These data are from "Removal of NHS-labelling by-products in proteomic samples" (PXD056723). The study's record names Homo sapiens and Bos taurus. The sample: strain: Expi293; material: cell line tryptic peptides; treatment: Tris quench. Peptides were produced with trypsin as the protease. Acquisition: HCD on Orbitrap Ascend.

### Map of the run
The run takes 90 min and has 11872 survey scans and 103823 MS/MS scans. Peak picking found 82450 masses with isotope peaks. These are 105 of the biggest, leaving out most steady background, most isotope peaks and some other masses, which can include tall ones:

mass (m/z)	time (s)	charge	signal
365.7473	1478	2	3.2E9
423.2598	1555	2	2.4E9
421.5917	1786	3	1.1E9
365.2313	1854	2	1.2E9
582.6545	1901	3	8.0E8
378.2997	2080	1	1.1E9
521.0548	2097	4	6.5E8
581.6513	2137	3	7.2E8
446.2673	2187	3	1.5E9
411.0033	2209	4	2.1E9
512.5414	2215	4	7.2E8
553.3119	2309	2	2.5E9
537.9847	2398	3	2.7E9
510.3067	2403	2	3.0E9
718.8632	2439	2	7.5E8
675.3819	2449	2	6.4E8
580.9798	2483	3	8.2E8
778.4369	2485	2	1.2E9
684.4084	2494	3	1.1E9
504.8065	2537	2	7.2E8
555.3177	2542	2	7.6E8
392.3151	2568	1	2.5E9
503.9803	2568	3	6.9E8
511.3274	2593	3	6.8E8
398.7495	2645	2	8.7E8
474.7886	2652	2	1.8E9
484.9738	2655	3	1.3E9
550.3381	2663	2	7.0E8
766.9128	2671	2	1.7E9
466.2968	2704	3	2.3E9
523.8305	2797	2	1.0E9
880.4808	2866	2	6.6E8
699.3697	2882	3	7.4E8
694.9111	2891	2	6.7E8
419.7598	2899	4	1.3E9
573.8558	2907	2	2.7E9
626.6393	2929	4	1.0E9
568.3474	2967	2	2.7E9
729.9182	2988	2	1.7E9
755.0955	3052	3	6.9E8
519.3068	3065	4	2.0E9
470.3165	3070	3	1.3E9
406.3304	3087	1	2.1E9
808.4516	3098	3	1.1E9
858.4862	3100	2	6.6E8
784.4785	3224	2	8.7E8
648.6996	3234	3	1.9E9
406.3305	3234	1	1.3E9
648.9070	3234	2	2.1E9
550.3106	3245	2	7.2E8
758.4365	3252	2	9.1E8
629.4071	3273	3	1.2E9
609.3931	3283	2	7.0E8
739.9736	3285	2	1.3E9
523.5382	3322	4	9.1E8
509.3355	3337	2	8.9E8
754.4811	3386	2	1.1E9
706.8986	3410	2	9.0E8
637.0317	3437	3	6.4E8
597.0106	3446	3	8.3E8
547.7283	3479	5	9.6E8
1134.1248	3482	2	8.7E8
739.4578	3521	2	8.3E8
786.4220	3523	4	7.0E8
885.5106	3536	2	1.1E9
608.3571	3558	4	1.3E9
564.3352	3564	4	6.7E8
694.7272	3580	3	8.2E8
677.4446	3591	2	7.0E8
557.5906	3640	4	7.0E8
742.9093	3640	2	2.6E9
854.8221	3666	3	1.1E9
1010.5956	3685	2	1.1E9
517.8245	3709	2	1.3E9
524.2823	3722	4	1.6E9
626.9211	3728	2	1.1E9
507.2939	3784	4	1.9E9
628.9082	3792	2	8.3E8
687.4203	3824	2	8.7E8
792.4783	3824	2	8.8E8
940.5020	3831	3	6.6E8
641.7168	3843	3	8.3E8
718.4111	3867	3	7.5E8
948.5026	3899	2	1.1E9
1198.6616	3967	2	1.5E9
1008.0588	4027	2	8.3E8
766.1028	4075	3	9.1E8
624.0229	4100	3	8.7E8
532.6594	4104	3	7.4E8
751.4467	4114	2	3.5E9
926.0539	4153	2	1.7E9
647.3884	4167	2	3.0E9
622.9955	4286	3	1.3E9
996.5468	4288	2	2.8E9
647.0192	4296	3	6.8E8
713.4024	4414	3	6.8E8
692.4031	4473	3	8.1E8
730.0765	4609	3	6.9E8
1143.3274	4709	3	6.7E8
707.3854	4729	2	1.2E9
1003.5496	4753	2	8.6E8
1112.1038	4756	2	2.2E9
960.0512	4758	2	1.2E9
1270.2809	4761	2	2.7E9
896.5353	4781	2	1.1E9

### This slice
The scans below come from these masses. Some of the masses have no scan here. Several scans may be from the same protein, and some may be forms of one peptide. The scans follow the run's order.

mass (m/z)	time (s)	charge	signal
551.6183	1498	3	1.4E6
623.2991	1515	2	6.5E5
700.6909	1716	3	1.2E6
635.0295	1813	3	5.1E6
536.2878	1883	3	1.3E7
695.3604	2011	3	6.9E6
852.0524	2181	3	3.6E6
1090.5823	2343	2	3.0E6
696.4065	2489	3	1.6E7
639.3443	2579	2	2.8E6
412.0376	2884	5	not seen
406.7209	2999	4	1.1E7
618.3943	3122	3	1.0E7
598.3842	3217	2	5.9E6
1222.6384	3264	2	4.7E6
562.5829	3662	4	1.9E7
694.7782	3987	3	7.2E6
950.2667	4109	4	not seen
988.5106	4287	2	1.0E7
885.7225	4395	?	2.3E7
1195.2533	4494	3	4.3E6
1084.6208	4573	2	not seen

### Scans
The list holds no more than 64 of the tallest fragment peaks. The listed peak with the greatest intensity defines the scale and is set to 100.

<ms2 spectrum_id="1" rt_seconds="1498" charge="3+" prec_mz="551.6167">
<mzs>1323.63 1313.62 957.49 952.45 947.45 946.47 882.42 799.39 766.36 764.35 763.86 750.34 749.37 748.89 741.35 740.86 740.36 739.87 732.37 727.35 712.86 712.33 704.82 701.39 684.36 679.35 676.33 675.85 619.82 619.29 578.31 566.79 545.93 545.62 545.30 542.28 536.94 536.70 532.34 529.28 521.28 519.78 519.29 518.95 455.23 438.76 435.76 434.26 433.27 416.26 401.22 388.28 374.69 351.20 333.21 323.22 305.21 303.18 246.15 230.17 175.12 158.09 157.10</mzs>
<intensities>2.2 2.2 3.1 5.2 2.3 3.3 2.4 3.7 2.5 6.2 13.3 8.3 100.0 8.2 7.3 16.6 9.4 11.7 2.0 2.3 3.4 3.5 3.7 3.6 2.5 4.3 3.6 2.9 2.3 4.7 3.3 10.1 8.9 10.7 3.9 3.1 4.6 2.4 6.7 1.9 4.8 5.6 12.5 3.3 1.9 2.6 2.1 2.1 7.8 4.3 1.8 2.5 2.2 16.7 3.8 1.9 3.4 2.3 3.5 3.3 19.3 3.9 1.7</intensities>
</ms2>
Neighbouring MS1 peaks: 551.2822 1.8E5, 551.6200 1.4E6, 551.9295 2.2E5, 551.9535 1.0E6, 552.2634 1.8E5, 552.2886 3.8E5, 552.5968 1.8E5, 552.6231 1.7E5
Rank 1: (tmtpro)-SEGNIM(ox)SPTLAGR [probable]
From: A disintegrin and metalloproteinase with thrombospondin motifs 16 (ADAMTS16, Q8TE57)
Peak annotations: 158.09 is y1-NH3 | 175.12 is y1 | 303.18 is y3 | 305.21 is tag ion | 351.20 is y7(2+) | 416.26 is y4 | 521.28 is b2 | 529.28 is y10-H2O(2+) | 545.62 is p-H2O(3+) | 545.93 is p-NH3(3+) | 566.79 is y11(2+) | 578.31 is b3 | 684.36 is y7-NH3 | 701.39 is y7 | 952.45 is b6

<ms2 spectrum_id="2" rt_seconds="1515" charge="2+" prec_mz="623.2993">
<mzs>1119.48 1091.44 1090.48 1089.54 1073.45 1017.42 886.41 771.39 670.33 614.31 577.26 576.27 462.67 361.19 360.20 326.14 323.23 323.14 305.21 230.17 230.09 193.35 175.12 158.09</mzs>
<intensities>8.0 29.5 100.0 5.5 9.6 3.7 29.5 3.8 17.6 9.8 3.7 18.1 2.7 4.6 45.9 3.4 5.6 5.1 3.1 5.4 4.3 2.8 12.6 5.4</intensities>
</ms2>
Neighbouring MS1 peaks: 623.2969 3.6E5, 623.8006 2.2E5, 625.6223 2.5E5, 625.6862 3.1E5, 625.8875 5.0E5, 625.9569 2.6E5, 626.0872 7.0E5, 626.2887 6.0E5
Rank 1: (tmtpro)-SYDTDQGR [confident]
From: Ketosamine-3-kinase (FN3KRP, Q9HA64)
Peak annotations: 158.09 is y1-NH3 | 175.12 is y1 | 360.20 is y3 | 576.27 is y5 | 614.31 is p-H2O(2+) | 670.33 is b3 | 771.39 is b4 | 886.41 is b5

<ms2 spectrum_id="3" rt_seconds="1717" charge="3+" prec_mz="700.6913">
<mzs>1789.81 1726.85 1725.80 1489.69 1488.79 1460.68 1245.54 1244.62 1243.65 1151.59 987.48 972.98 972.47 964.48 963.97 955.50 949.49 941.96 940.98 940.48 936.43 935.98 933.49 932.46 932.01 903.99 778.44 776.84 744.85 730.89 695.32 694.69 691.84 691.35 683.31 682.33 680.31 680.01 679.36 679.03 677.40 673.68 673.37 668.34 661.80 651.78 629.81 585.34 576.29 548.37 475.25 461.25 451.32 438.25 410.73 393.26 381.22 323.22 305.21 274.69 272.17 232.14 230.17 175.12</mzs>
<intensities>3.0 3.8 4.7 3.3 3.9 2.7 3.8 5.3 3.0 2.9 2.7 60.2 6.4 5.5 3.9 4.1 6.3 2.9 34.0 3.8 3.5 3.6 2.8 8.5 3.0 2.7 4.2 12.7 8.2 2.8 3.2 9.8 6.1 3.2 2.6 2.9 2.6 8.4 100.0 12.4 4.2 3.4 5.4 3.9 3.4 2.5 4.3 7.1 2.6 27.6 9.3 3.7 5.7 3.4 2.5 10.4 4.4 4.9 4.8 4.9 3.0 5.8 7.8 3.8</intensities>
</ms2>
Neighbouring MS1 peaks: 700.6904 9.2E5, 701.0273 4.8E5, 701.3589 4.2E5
Rank 1: (tmtpro)-ERTEEPM(ox)ETEPK(tmtpro) [probable]
From: Chromodomain-helicase-DNA-binding protein 4 (CHD4, Q14839)
Peak annotations: 274.69 is y2(2+) | 305.21 is tag ion | 410.73 is b4(2+) | 451.32 is y1 | 475.25 is b5(2+) | 548.37 is y2 | 679.36 is p-CH4SO(3+) | 694.69 is p-H2O(3+) | 932.46 is b5-NH3 | 949.49 is b5 | 1151.59 is y7

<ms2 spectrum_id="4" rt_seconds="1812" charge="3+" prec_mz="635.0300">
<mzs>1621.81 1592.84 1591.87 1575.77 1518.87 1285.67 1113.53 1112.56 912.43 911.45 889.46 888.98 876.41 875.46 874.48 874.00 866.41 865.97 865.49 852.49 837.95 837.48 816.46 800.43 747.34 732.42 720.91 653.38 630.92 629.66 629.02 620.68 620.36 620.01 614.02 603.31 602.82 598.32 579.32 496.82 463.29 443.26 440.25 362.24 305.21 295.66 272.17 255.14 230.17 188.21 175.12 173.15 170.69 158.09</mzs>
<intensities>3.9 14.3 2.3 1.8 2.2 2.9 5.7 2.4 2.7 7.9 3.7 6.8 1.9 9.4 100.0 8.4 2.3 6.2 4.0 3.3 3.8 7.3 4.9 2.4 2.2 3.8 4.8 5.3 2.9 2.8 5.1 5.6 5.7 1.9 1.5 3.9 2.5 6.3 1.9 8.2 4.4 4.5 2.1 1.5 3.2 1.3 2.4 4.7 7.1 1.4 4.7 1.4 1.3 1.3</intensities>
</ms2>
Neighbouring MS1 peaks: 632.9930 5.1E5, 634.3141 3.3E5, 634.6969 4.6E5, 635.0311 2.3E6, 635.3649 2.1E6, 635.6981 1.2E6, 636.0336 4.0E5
Rank 1: (tmtpro)-GTPK(tmtpro)PSEGTPAPR [confident]
From: MICAL-like protein 1 (MICALL1, Q8N3F8)
Peak annotations: 158.09 is y1-NH3 | 175.12 is y1 | 255.14 is y2-NH3 | 272.17 is y2 | 305.21 is tag ion | 362.24 is b1 | 463.29 is b2 | 496.82 is b4(2+) | 598.32 is y6 | 629.02 is p-H2O(3+) | 653.38 is b7(2+) | 720.91 is y11(2+) | 732.42 is b9(2+) | 816.46 is b11(2+) | 911.45 is y9

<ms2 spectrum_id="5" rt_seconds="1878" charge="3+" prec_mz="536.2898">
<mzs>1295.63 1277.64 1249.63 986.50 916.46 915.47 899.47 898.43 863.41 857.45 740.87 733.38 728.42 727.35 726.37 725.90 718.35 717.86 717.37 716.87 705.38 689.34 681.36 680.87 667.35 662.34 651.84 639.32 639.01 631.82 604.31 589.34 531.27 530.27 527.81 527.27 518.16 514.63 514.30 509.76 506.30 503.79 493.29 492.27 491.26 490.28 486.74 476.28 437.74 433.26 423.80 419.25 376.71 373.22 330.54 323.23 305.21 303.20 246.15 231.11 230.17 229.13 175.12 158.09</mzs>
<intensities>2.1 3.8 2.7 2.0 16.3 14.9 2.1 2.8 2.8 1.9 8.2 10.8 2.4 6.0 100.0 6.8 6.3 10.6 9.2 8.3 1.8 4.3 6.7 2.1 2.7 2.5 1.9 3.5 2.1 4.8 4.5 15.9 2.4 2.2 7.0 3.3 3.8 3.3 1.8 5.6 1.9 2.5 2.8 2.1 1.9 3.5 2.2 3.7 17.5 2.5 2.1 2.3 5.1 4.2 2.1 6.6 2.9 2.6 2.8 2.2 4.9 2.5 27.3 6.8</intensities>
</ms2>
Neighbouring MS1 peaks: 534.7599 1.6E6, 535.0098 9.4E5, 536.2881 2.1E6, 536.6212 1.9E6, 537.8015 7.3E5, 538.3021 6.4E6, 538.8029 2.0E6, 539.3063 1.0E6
Rank 1: (tmtpro)-GGGQEERPFVAR [confident]
From: Ketosamine-3-kinase (FN3KRP, Q9HA64)
Peak annotations: 158.09 is y1-NH3 | 175.12 is y1 | 229.13 is y2-NH3 | 246.15 is y2 | 305.21 is tag ion | 373.22 is y6(2+) | 419.25 is b2 | 437.74 is y7(2+) | 476.28 is b3 | 509.76 is b7(2+) | 589.34 is y5 | 631.82 is b9(2+) | 681.36 is b10(2+) | 705.38 is a5 | 716.87 is b11(2+) | 728.42 is y6-NH3 | 733.38 is b5 | 857.45 is y7-NH3 | 986.50 is y8-NH3

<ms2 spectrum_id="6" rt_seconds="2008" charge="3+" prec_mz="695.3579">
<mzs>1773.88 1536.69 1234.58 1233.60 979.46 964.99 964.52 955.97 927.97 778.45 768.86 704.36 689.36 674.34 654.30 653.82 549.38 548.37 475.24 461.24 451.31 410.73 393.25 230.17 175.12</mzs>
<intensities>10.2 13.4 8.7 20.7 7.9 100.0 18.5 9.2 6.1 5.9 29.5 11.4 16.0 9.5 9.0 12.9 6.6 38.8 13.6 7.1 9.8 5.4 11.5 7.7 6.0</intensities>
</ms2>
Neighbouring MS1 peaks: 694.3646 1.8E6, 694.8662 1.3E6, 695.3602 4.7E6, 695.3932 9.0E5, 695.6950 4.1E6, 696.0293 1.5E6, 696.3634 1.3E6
Against scan 3, this peptide measures about 16.00 Da lighter. Shared peaks include that scan's b4(2+), b5(2+), y1 and y2.
Rank 1: (tmtpro)-ERTEEPMETEPK(tmtpro) [probable]
From: Chromodomain-helicase-DNA-binding protein 4 (CHD4, Q14839)
Peak annotations: 410.73 is b4(2+) | 451.31 is y1 | 475.24 is b5(2+) | 548.37 is y2 | 653.82 is b8(2+) | 689.36 is p-H2O(3+) | 768.86 is b10(2+) | 778.45 is y4 | 1536.69 is b10

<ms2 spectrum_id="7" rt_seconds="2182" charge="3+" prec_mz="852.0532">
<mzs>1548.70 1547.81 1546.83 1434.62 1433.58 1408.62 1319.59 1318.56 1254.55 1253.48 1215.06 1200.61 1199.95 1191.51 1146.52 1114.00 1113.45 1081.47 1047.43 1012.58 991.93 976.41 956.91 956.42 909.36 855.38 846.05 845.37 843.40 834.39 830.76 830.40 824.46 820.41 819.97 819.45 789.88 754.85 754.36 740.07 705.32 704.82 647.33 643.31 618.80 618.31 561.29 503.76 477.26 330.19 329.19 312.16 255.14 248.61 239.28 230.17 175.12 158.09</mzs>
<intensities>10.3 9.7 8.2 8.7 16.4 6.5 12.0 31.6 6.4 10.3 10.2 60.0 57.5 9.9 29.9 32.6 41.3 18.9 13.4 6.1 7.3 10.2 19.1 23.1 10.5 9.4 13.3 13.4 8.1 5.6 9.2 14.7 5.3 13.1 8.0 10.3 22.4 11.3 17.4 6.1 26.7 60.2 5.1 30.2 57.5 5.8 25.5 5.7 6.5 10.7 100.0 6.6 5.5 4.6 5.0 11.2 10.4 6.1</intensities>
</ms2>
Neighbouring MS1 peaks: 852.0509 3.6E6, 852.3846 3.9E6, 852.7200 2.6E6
Rank 1: (tmtpro)-SSRLEEDDGDVAMSDAQDGPR [confident]
From: Nuclear RNA export factor 1 (NXF1, Q9UBU9)
Peak annotations: 158.09 is y1-NH3 | 175.12 is y1 | 255.14 is y2-NH3 | 312.16 is y3-NH3 | 329.19 is y3 | 561.29 is b7(2+) | 618.80 is b8(2+) | 643.31 is y6 | 647.33 is b9(2+) | 704.82 is b10(2+) | 754.36 is b11(2+) | 789.88 is b12(2+) | 845.37 is y8 | 846.05 is p-H2O(3+) | 855.38 is b13(2+) | 956.42 is b15(2+) | 976.41 is y9 | 991.93 is b16(2+) | 1047.43 is y10 | 1146.52 is y11 | 1318.56 is y13 | 1408.62 is b10 | 1433.58 is y14

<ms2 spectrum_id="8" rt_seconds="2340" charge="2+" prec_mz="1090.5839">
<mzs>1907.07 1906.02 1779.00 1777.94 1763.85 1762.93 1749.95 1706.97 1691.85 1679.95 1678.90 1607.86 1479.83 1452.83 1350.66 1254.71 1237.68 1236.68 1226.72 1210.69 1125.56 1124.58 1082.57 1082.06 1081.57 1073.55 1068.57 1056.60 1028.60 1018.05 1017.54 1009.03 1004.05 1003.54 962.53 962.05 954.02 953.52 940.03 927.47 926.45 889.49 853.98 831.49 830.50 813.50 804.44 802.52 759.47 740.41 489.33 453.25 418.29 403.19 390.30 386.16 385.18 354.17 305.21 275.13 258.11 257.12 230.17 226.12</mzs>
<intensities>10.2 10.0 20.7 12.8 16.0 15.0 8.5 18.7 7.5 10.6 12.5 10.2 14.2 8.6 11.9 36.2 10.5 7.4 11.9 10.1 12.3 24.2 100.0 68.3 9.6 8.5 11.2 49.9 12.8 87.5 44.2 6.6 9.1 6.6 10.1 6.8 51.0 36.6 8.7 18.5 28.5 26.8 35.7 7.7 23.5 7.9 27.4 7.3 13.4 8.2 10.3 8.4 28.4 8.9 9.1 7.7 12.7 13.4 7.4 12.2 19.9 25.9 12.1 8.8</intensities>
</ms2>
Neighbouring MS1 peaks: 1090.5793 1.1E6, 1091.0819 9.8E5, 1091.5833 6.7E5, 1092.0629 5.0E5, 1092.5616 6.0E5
Rank 1: (tmtpro)-LANRAPEPTPQQVAQQQ [confident]
From: Chromodomain-helicase-DNA-binding protein 4 (CHD4, Q14839)
Peak annotations: 226.12 is internal PQ | 257.12 is y2-H2O | 258.11 is y2-NH3 | 275.13 is y2 | 305.21 is tag ion | 354.17 is internal PQQ | 385.18 is y3-H2O | 386.16 is y3-NH3 | 390.30 is a1 | 403.19 is y3 | 418.29 is b1 | 489.33 is b2 | 740.41 is b11(2+) | 759.47 is b4 | 802.52 is a5 | 804.44 is b12(2+) | 813.50 is b5-NH3 | 830.50 is b5 | 853.98 is b13(2+) | 889.49 is b14(2+) | 926.45 is y8 | 953.52 is b15(2+) | 954.02 is b15(2+) M+1 | 1009.03 is b16-NH3(2+) | 1017.54 is b16(2+) | 1028.60 is a7 | 1056.60 is b7 | 1081.57 is p-H2O(2+) | 1082.06 is p-NH3(2+) | 1082.57 is p-NH3(2+) M+1 | 1124.58 is y10 | 1236.68 is b9-H2O | 1237.68 is b9-NH3 | 1254.71 is b9 | 1350.66 is y12 | 1479.83 is b11 | 1607.86 is b12 | 1691.85 is y15 | 1706.97 is b13 | 1906.02 is b15

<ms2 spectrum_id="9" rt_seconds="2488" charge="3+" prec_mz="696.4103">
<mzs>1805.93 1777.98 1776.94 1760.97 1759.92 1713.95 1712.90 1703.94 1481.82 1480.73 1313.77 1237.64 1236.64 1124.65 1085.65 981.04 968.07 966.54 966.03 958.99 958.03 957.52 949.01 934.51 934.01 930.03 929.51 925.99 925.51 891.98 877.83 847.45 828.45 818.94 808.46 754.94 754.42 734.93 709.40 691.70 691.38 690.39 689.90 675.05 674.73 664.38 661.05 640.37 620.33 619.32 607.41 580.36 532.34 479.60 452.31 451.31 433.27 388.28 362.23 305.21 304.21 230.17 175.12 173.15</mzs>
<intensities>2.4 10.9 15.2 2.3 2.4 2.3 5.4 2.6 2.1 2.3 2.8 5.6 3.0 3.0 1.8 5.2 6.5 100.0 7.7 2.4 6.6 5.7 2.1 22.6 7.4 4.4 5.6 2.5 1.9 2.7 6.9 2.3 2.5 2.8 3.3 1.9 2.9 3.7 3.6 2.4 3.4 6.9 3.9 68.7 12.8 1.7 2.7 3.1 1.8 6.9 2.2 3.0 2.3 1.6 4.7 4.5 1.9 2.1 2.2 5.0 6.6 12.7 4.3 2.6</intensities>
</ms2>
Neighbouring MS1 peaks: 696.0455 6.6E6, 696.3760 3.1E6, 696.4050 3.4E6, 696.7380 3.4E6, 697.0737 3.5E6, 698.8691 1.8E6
Rank 1: (tmtpro)-GAADVEK(tmtpro)VEEK(tmtpro) [probable]
From: Chromodomain-helicase-DNA-binding protein 4 (CHD4, Q14839)
Peak annotations: 305.21 is tag ion | 362.23 is b1 | 433.27 is b2 | 451.31 is y1 | 580.36 is y2 | 619.32 is b4 | 640.37 is b7(2+) | 689.90 is b8(2+) | 690.39 is p-H2O(3+) | 691.38 is y3-H2O | 709.40 is y3 | 734.93 is y7(2+) | 754.42 is b9(2+) | 808.46 is y4 | 818.94 is b10(2+)

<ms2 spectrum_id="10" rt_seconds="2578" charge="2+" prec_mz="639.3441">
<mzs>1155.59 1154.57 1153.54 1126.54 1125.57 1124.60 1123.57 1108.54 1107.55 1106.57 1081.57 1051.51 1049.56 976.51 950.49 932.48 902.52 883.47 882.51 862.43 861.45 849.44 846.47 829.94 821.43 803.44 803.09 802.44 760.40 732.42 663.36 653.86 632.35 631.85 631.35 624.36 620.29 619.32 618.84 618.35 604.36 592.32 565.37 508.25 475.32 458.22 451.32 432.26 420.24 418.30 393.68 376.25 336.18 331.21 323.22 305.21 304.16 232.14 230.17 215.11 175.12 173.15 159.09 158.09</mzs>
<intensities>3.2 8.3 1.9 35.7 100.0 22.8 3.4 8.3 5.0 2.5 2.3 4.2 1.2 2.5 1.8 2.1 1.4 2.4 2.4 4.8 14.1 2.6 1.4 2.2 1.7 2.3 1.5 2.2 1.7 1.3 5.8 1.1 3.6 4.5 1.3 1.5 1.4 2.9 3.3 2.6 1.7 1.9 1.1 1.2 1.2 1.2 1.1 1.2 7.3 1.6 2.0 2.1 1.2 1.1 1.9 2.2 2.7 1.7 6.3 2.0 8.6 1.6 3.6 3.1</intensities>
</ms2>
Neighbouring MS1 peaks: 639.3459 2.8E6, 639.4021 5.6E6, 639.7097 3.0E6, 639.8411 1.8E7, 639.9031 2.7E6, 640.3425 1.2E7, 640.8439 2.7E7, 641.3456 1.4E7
Rank 1: no confident match

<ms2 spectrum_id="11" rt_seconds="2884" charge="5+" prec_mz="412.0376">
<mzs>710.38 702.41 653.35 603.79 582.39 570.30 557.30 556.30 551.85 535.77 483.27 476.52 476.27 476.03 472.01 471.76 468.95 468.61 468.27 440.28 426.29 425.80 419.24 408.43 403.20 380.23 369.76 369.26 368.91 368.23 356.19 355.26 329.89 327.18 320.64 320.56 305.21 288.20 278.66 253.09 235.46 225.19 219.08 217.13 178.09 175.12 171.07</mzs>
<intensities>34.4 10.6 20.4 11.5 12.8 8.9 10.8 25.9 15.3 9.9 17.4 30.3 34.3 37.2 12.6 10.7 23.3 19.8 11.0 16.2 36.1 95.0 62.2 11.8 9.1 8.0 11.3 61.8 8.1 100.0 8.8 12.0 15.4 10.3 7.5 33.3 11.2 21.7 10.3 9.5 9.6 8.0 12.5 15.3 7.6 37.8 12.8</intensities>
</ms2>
Rank 1: (tmtpro)-K(tmtpro)LHDMLGPHMLR [confident]
From: Chromodomain-helicase-DNA-binding protein 4 (CHD4, Q14839)
Peak annotations: 175.12 is y1 | 253.09 is internal HD | 278.66 is y4(2+) | 288.20 is y2 | 305.21 is tag ion | 327.18 is y5(2+) | 329.89 is b3(3+) | 368.23 is b4(3+) | 369.26 is b1(2+) | 408.43 is p-H2O(5+) | 419.24 is y3 | 425.80 is b2(2+) | 468.61 is b7(3+) | 468.95 is b7(3+) M+1 | 551.85 is b4(2+) | 556.30 is y4 | 603.79 is y10(2+) | 653.35 is y5 | 702.41 is b7(2+) | 710.38 is y6

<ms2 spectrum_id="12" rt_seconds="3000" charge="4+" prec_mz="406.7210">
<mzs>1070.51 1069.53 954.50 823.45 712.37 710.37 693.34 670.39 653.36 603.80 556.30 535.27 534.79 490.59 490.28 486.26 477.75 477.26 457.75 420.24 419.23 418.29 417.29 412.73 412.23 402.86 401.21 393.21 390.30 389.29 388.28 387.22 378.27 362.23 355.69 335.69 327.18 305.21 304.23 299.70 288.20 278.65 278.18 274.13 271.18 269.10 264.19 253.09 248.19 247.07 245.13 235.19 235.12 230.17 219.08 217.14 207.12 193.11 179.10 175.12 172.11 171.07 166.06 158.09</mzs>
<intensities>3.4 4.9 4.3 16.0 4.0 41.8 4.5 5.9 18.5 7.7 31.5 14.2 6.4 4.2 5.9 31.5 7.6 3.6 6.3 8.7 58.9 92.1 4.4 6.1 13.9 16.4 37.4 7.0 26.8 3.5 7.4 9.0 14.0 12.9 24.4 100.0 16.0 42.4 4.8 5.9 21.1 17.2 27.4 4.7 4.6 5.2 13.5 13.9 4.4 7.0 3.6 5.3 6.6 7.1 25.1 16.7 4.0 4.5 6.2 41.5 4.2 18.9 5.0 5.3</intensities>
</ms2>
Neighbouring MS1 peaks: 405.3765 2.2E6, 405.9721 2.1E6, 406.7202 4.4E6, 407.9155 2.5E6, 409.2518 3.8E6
Compared with scan 11, this peptide measures about 432.30 Da lighter. Shared peaks include scan 11's y2, y3, y4, y4(2+), y5, y5(2+), y6 and y10(2+). Shifted by that mass, divided by the ion's charge: that scan's b4(2+) to 335.69 (b3(2+) here), b7(2+) to 486.26 (b6(2+) here).
Rank 1: (tmtpro)-LHDMLGPHMLR [confident]
From: Chromodomain-helicase-DNA-binding protein 4 (CHD4, Q14839)
Peak annotations: 158.09 is y1-NH3 | 175.12 is y1 | 207.12 is internal PH-CO | 217.14 is internal ML-CO | 219.08 is internal DM-CO | 235.12 is internal PH | 245.13 is internal ML | 247.07 is internal DM | 253.09 is internal HD | 269.10 is internal HM | 271.18 is y2-NH3 | 278.18 is b2(2+) | 278.65 is y4(2+) | 288.20 is y2 | 305.21 is tag ion | 327.18 is y5(2+) | 335.69 is b3(2+) | 355.69 is y6(2+) | 390.30 is a1 | 401.21 is b4(2+) | 402.86 is y10(3+) | 412.23 is y7(2+) | 418.29 is b1 | 419.23 is y3 | 457.75 is b5(2+) | 477.26 is b6-H2O(2+) | 477.75 is y8(2+) | 486.26 is b6(2+) | 534.79 is b7(2+) | 535.27 is y9(2+) | 556.30 is y4 | 603.80 is y10(2+) | 653.36 is y5 | 670.39 is b3 | 693.34 is y6-NH3 | 710.37 is y6 | 823.45 is y7 | 954.50 is y8 | 1069.53 is y9

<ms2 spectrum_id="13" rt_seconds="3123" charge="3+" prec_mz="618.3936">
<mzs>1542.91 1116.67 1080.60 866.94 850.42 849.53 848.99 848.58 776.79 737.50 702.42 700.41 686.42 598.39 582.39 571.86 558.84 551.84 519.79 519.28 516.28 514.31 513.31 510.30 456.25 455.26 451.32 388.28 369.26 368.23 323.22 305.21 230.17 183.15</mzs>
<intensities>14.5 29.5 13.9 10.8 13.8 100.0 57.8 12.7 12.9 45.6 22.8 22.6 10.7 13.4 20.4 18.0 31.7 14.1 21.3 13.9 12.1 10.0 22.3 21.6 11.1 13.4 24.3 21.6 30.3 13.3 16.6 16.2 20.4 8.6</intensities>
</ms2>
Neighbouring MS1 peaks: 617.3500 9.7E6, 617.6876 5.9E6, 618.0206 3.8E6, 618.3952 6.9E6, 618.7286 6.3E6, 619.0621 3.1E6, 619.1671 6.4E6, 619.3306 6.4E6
Rank 1: (tmtpro)-K(tmtpro)PPPNLFK(tmtpro) [likely]
From: Calpain-2 catalytic subunit (CAPN2, P17655), if the peptide is right
Peak annotations: 305.21 is tag ion | 369.26 is b1(2+) | 451.32 is y1 | 558.84 is y7(2+) | 571.86 is b5(2+) | 598.39 is y2 | 1116.67 is y7

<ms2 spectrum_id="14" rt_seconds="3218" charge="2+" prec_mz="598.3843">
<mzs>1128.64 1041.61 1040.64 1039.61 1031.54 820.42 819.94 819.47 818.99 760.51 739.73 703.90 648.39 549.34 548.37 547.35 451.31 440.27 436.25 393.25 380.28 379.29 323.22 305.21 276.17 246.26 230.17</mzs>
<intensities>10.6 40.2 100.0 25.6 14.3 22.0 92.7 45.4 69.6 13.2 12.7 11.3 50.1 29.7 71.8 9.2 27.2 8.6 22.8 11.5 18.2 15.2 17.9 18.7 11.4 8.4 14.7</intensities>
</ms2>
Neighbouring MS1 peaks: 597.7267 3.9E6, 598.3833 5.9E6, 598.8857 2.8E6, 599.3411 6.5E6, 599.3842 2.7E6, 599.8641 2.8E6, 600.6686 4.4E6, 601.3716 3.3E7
Rank 1: no reliable match

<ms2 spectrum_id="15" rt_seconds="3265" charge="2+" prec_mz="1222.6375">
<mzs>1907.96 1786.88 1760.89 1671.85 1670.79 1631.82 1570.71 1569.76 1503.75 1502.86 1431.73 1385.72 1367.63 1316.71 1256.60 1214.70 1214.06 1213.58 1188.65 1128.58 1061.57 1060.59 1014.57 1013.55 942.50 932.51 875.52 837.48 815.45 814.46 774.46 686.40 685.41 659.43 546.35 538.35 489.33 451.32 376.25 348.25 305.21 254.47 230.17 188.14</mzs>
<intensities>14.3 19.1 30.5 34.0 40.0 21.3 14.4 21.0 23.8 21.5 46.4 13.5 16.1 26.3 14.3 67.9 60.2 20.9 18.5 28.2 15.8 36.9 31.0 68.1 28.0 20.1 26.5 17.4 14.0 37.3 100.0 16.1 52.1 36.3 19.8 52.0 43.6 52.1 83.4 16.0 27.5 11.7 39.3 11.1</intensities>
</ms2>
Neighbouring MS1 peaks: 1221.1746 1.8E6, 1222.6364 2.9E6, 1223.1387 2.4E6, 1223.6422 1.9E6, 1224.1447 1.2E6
Rank 1: (tmtpro)-ALGLDTGQQQDAQEFSK(tmtpro) [confident]
From: Ubiquitin carboxyl-terminal hydrolase 48 (USP48, Q86UV5)
Peak annotations: 305.21 is tag ion | 348.25 is a1 | 376.25 is b1 | 451.32 is y1 | 489.33 is b2 | 538.35 is y2 | 546.35 is b3 | 659.43 is b4 | 685.41 is y3 | 774.46 is b5 | 814.46 is y4 | 875.52 is b6 | 942.50 is y5 | 1013.55 is y6 | 1060.59 is b8 | 1128.58 is y7 | 1188.65 is b9 | 1316.71 is b10 | 1431.73 is b11 | 1569.76 is y11 | 1670.79 is y12

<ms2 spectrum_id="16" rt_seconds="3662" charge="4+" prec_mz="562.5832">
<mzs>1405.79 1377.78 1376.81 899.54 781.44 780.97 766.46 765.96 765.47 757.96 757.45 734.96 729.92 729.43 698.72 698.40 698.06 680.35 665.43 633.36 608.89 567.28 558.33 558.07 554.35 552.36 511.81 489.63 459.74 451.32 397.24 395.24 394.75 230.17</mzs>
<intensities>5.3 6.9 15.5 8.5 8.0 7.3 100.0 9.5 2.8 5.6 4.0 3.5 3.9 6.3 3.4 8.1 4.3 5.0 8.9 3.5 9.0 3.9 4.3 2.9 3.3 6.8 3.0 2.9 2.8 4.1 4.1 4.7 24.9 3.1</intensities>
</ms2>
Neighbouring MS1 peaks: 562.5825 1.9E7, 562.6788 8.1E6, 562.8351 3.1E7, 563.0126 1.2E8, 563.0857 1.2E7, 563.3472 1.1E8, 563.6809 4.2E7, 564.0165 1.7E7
Rank 1: (tmtpro)-MMLTHLVVRPGLGSK(tmtpro) [probable]
From: Chromodomain-helicase-DNA-binding protein 4 (CHD4, Q14839) (or a close relative)
Peak annotations: 451.32 is y1 | 459.74 is b5(2+) | 558.33 is p-NH3(4+) | 608.89 is y9(2+) | 665.43 is y10(2+) | 765.47 is y5 | 781.44 is b4

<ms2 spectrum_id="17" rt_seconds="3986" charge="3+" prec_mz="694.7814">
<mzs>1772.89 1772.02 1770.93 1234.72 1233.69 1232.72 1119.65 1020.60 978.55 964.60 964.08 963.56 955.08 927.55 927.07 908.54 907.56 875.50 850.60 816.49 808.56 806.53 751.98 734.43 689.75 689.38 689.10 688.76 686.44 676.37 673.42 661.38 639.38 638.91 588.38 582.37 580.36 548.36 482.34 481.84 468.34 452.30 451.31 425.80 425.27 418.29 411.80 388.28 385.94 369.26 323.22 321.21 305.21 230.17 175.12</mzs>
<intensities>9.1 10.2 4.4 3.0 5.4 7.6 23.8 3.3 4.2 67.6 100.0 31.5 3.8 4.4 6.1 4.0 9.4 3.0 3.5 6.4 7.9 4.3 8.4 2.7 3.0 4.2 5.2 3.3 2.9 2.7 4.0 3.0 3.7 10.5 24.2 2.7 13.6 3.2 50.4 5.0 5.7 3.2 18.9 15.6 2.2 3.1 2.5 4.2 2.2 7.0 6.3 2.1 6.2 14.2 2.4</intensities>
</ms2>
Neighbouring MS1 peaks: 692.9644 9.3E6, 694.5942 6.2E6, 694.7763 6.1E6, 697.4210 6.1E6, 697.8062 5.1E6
Rank 1: (tmtpro)-K(tmtpro)LLPDTILEK(tmtpro) [confident]
From: U3 small nucleolar RNA-associated protein NOL7 (NOL7, Q9UMY1)
Peak annotations: 305.21 is tag ion | 369.26 is b1(2+) | 425.80 is b2(2+) | 451.31 is y1 | 482.34 is b3(2+) | 580.36 is y2 | 588.38 is b5(2+) | 638.91 is b6(2+) | 673.42 is y9(2+) | 686.44 is b7-H2O(2+) | 689.10 is p-NH3(3+) | 751.98 is b8(2+) | 806.53 is y4 | 850.60 is b2 | 907.56 is y5 | 1119.65 is y7 | 1232.72 is y8

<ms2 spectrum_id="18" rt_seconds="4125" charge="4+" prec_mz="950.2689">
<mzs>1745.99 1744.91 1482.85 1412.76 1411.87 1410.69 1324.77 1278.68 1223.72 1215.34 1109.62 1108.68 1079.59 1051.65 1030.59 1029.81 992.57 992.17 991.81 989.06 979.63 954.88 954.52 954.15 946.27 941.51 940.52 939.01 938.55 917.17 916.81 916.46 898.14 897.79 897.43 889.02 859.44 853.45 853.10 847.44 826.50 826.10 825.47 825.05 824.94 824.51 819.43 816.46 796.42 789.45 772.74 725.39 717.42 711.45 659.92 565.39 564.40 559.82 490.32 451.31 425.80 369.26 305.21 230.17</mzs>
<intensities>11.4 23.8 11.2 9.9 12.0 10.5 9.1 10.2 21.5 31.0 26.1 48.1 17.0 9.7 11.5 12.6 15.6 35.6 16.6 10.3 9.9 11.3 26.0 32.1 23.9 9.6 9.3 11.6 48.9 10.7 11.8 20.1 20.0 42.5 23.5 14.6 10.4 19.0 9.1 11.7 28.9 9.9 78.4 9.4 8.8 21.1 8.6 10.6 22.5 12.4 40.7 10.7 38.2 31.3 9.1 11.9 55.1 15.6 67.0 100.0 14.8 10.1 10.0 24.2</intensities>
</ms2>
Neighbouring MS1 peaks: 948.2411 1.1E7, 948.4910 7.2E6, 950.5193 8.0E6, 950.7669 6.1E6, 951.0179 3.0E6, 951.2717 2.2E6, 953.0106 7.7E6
Rank 1: (tmtpro)-K(tmtpro)IEPELDGSSPVTSHDSSTNGLINFIK(tmtpro) [likely]; alternatively (tmtpro)-K(tmtpro)IEPELDGSAQVTSHDASTNGLINFIK(tmtpro) selected as M+1 [unlikely]
From: Glucose-6-phosphate isomerase (GPI, Q3ZBD7, Bos taurus), if the peptide is right
Peak annotations (first sequence): 369.26 is b1(2+) | 425.80 is b2(2+) | 451.31 is y1 | 490.32 is b3(2+) | 564.40 is y2 | 659.92 is b6(2+) | 711.45 is y3 | 717.42 is b7(2+) | 789.45 is b9(2+) | 859.44 is b19(3+) | 916.46 is b21(3+) | 954.15 is b22(3+) | 979.63 is b3 | 1108.68 is y7

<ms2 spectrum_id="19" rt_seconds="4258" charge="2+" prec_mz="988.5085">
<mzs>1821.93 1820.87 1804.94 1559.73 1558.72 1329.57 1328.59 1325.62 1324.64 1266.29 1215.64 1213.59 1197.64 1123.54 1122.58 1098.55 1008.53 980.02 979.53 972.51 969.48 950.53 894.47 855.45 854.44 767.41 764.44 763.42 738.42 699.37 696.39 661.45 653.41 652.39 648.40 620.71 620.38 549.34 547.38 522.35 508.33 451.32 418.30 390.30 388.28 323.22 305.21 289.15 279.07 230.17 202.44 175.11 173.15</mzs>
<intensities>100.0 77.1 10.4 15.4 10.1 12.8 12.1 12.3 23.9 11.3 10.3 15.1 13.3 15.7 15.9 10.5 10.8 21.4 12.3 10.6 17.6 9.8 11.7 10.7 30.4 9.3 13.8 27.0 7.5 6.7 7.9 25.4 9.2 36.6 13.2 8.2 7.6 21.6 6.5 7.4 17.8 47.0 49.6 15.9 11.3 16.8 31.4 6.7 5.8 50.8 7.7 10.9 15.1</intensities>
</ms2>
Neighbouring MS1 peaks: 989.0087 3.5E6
Rank 1: (tmtpro)-IMVDMLDSDGSGK(tmtpro) [confident]
From: Calpain-2 catalytic subunit (CAPN2, P17655)
Peak annotations: 390.30 is a1 | 418.30 is b1 | 451.32 is y1 | 508.33 is y2 | 549.34 is b2 | 648.40 is b3 | 652.39 is y4 | 763.42 is b4 | 767.41 is y5 | 854.44 is y6 | 894.47 is b5 | 969.48 is y7 | 979.53 is p-H2O(2+) | 980.02 is p-NH3(2+) | 1122.58 is b7 | 1213.59 is y9 | 1324.64 is b9 | 1558.72 is y12 | 1559.73 is y12 M+1

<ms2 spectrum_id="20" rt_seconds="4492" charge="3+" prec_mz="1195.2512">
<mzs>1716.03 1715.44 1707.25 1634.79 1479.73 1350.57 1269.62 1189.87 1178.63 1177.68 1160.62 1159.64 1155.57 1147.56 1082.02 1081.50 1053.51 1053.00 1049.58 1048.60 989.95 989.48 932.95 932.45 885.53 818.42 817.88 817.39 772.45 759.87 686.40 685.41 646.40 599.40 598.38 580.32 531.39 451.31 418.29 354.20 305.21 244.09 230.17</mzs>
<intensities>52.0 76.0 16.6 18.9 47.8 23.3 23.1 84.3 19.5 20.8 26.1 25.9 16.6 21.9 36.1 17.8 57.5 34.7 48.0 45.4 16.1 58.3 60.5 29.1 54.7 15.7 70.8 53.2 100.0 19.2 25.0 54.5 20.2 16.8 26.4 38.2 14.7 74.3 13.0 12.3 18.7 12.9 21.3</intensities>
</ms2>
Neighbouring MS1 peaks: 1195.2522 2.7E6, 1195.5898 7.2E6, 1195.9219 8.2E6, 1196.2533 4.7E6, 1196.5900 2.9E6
Rank 1: (tmtpro)-LLDRNQDETEDTELQGMNEYLSSFK(tmtpro) [probable]
From: Chromodomain-helicase-DNA-binding protein 4 (CHD4, Q14839)
Peak annotations: 244.09 is internal QD | 418.29 is b1 | 451.31 is y1 | 580.32 is b7(2+) | 598.38 is y2 | 646.40 is b3 | 685.41 is y3 | 759.87 is b10(2+) | 772.45 is y4 | 817.39 is b11(2+) | 817.88 is b11(2+) M+1 | 885.53 is y5 | 932.45 is b13(2+) | 932.95 is b13(2+) M+1 | 1048.60 is y6 | 1053.00 is b15(2+) | 1053.51 is b15(2+) M+1 | 1081.50 is b16(2+) | 1159.64 is b7 | 1160.62 is y7-NH3 | 1479.73 is y10

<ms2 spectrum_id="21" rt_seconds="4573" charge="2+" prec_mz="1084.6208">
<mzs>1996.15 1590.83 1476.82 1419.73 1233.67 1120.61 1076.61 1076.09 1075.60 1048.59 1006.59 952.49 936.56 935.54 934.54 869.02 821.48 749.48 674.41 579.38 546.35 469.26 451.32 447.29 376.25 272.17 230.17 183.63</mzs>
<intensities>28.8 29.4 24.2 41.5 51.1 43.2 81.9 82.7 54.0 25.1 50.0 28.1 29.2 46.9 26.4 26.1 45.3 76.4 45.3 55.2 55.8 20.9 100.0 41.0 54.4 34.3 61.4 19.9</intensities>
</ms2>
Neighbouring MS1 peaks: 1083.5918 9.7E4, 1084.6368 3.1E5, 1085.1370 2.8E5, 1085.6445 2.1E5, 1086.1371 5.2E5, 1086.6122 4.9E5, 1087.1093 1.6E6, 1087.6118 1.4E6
Rank 1: (tmtpro)-AAVQFLNNAWGIQK(tmtpro) [confident]
From: U3 small nucleolar RNA-associated protein NOL7 (NOL7, Q9UMY1)
Peak annotations: 376.25 is b1 | 447.29 is b2 | 451.32 is y1 | 546.35 is b3 | 579.38 is y2 | 674.41 is b4 | 749.48 is y4 | 821.48 is b5 | 1006.59 is y6

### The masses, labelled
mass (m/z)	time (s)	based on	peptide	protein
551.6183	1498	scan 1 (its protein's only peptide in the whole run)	(tmtpro)-SEGNIM(ox)SPTLAGR	ADAMTS16 (rests on one peptide)
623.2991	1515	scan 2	(tmtpro)-SYDTDQGR	FN3KRP
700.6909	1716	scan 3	(tmtpro)-ERTEEPM(ox)ETEPK(tmtpro)	CHD4
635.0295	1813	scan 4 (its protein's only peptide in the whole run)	(tmtpro)-GTPK(tmtpro)PSEGTPAPR	MICALL1 (rests on one peptide)
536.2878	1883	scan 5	(tmtpro)-GGGQEERPFVAR	FN3KRP
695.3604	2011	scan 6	(tmtpro)-ERTEEPMETEPK(tmtpro)	CHD4
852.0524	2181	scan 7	(tmtpro)-SSRLEEDDGDVAMSDAQDGPR	NXF1
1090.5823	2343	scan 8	(tmtpro)-LANRAPEPTPQQVAQQQ	CHD4
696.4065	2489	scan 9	(tmtpro)-GAADVEK(tmtpro)VEEK(tmtpro)	CHD4
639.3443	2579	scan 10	unknown	-
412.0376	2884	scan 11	(tmtpro)-K(tmtpro)LHDMLGPHMLR	CHD4
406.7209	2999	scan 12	(tmtpro)-LHDMLGPHMLR	CHD4
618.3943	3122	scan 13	(tmtpro)-K(tmtpro)PPPNLFK(tmtpro) (uncertain)	CAPN2, if the peptide is right
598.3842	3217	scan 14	unknown	-
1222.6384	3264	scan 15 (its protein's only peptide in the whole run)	(tmtpro)-ALGLDTGQQQDAQEFSK(tmtpro)	USP48 (rests on one peptide)
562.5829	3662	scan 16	(tmtpro)-MMLTHLVVRPGLGSK(tmtpro)	CHD4 (or a close relative)
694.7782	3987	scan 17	(tmtpro)-K(tmtpro)LLPDTILEK(tmtpro)	NOL7
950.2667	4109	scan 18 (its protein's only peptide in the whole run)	(tmtpro)-K(tmtpro)IEPELDGSSPVTSHDSSTNGLINFIK(tmtpro) (uncertain)	GPI, if the peptide is right (rests on one peptide)
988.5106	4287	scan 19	(tmtpro)-IMVDMLDSDGSGK(tmtpro)	CAPN2
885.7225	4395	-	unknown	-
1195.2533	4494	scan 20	(tmtpro)-LLDRNQDETEDTELQGMNEYLSSFK(tmtpro)	CHD4
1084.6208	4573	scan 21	(tmtpro)-AAVQFLNNAWGIQK(tmtpro)	NOL7

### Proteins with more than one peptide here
- Scans 2 and 5: 2 peptides of Ketosamine-3-kinase (FN3KRP, Q9HA64). These scans cover residues 30-37 and 131-142 of its 309 residues.
- Scans 3, 6, 8, 9, 11, 12, 16 and 20: 7 peptides of Chromodomain-helicase-DNA-binding protein 4 (CHD4, Q14839). These scans cover residues 945-956, 1192-1206, 1257-1281, 1625-1647 and 1896-1912 of its 1912 residues. 1 of the peptides could also come from a close relative.
- Scans 17 and 21: 2 peptides of U3 small nucleolar RNA-associated protein NOL7 (NOL7, Q9UMY1). These scans cover residues 112-121 and 224-237 of its 257 residues.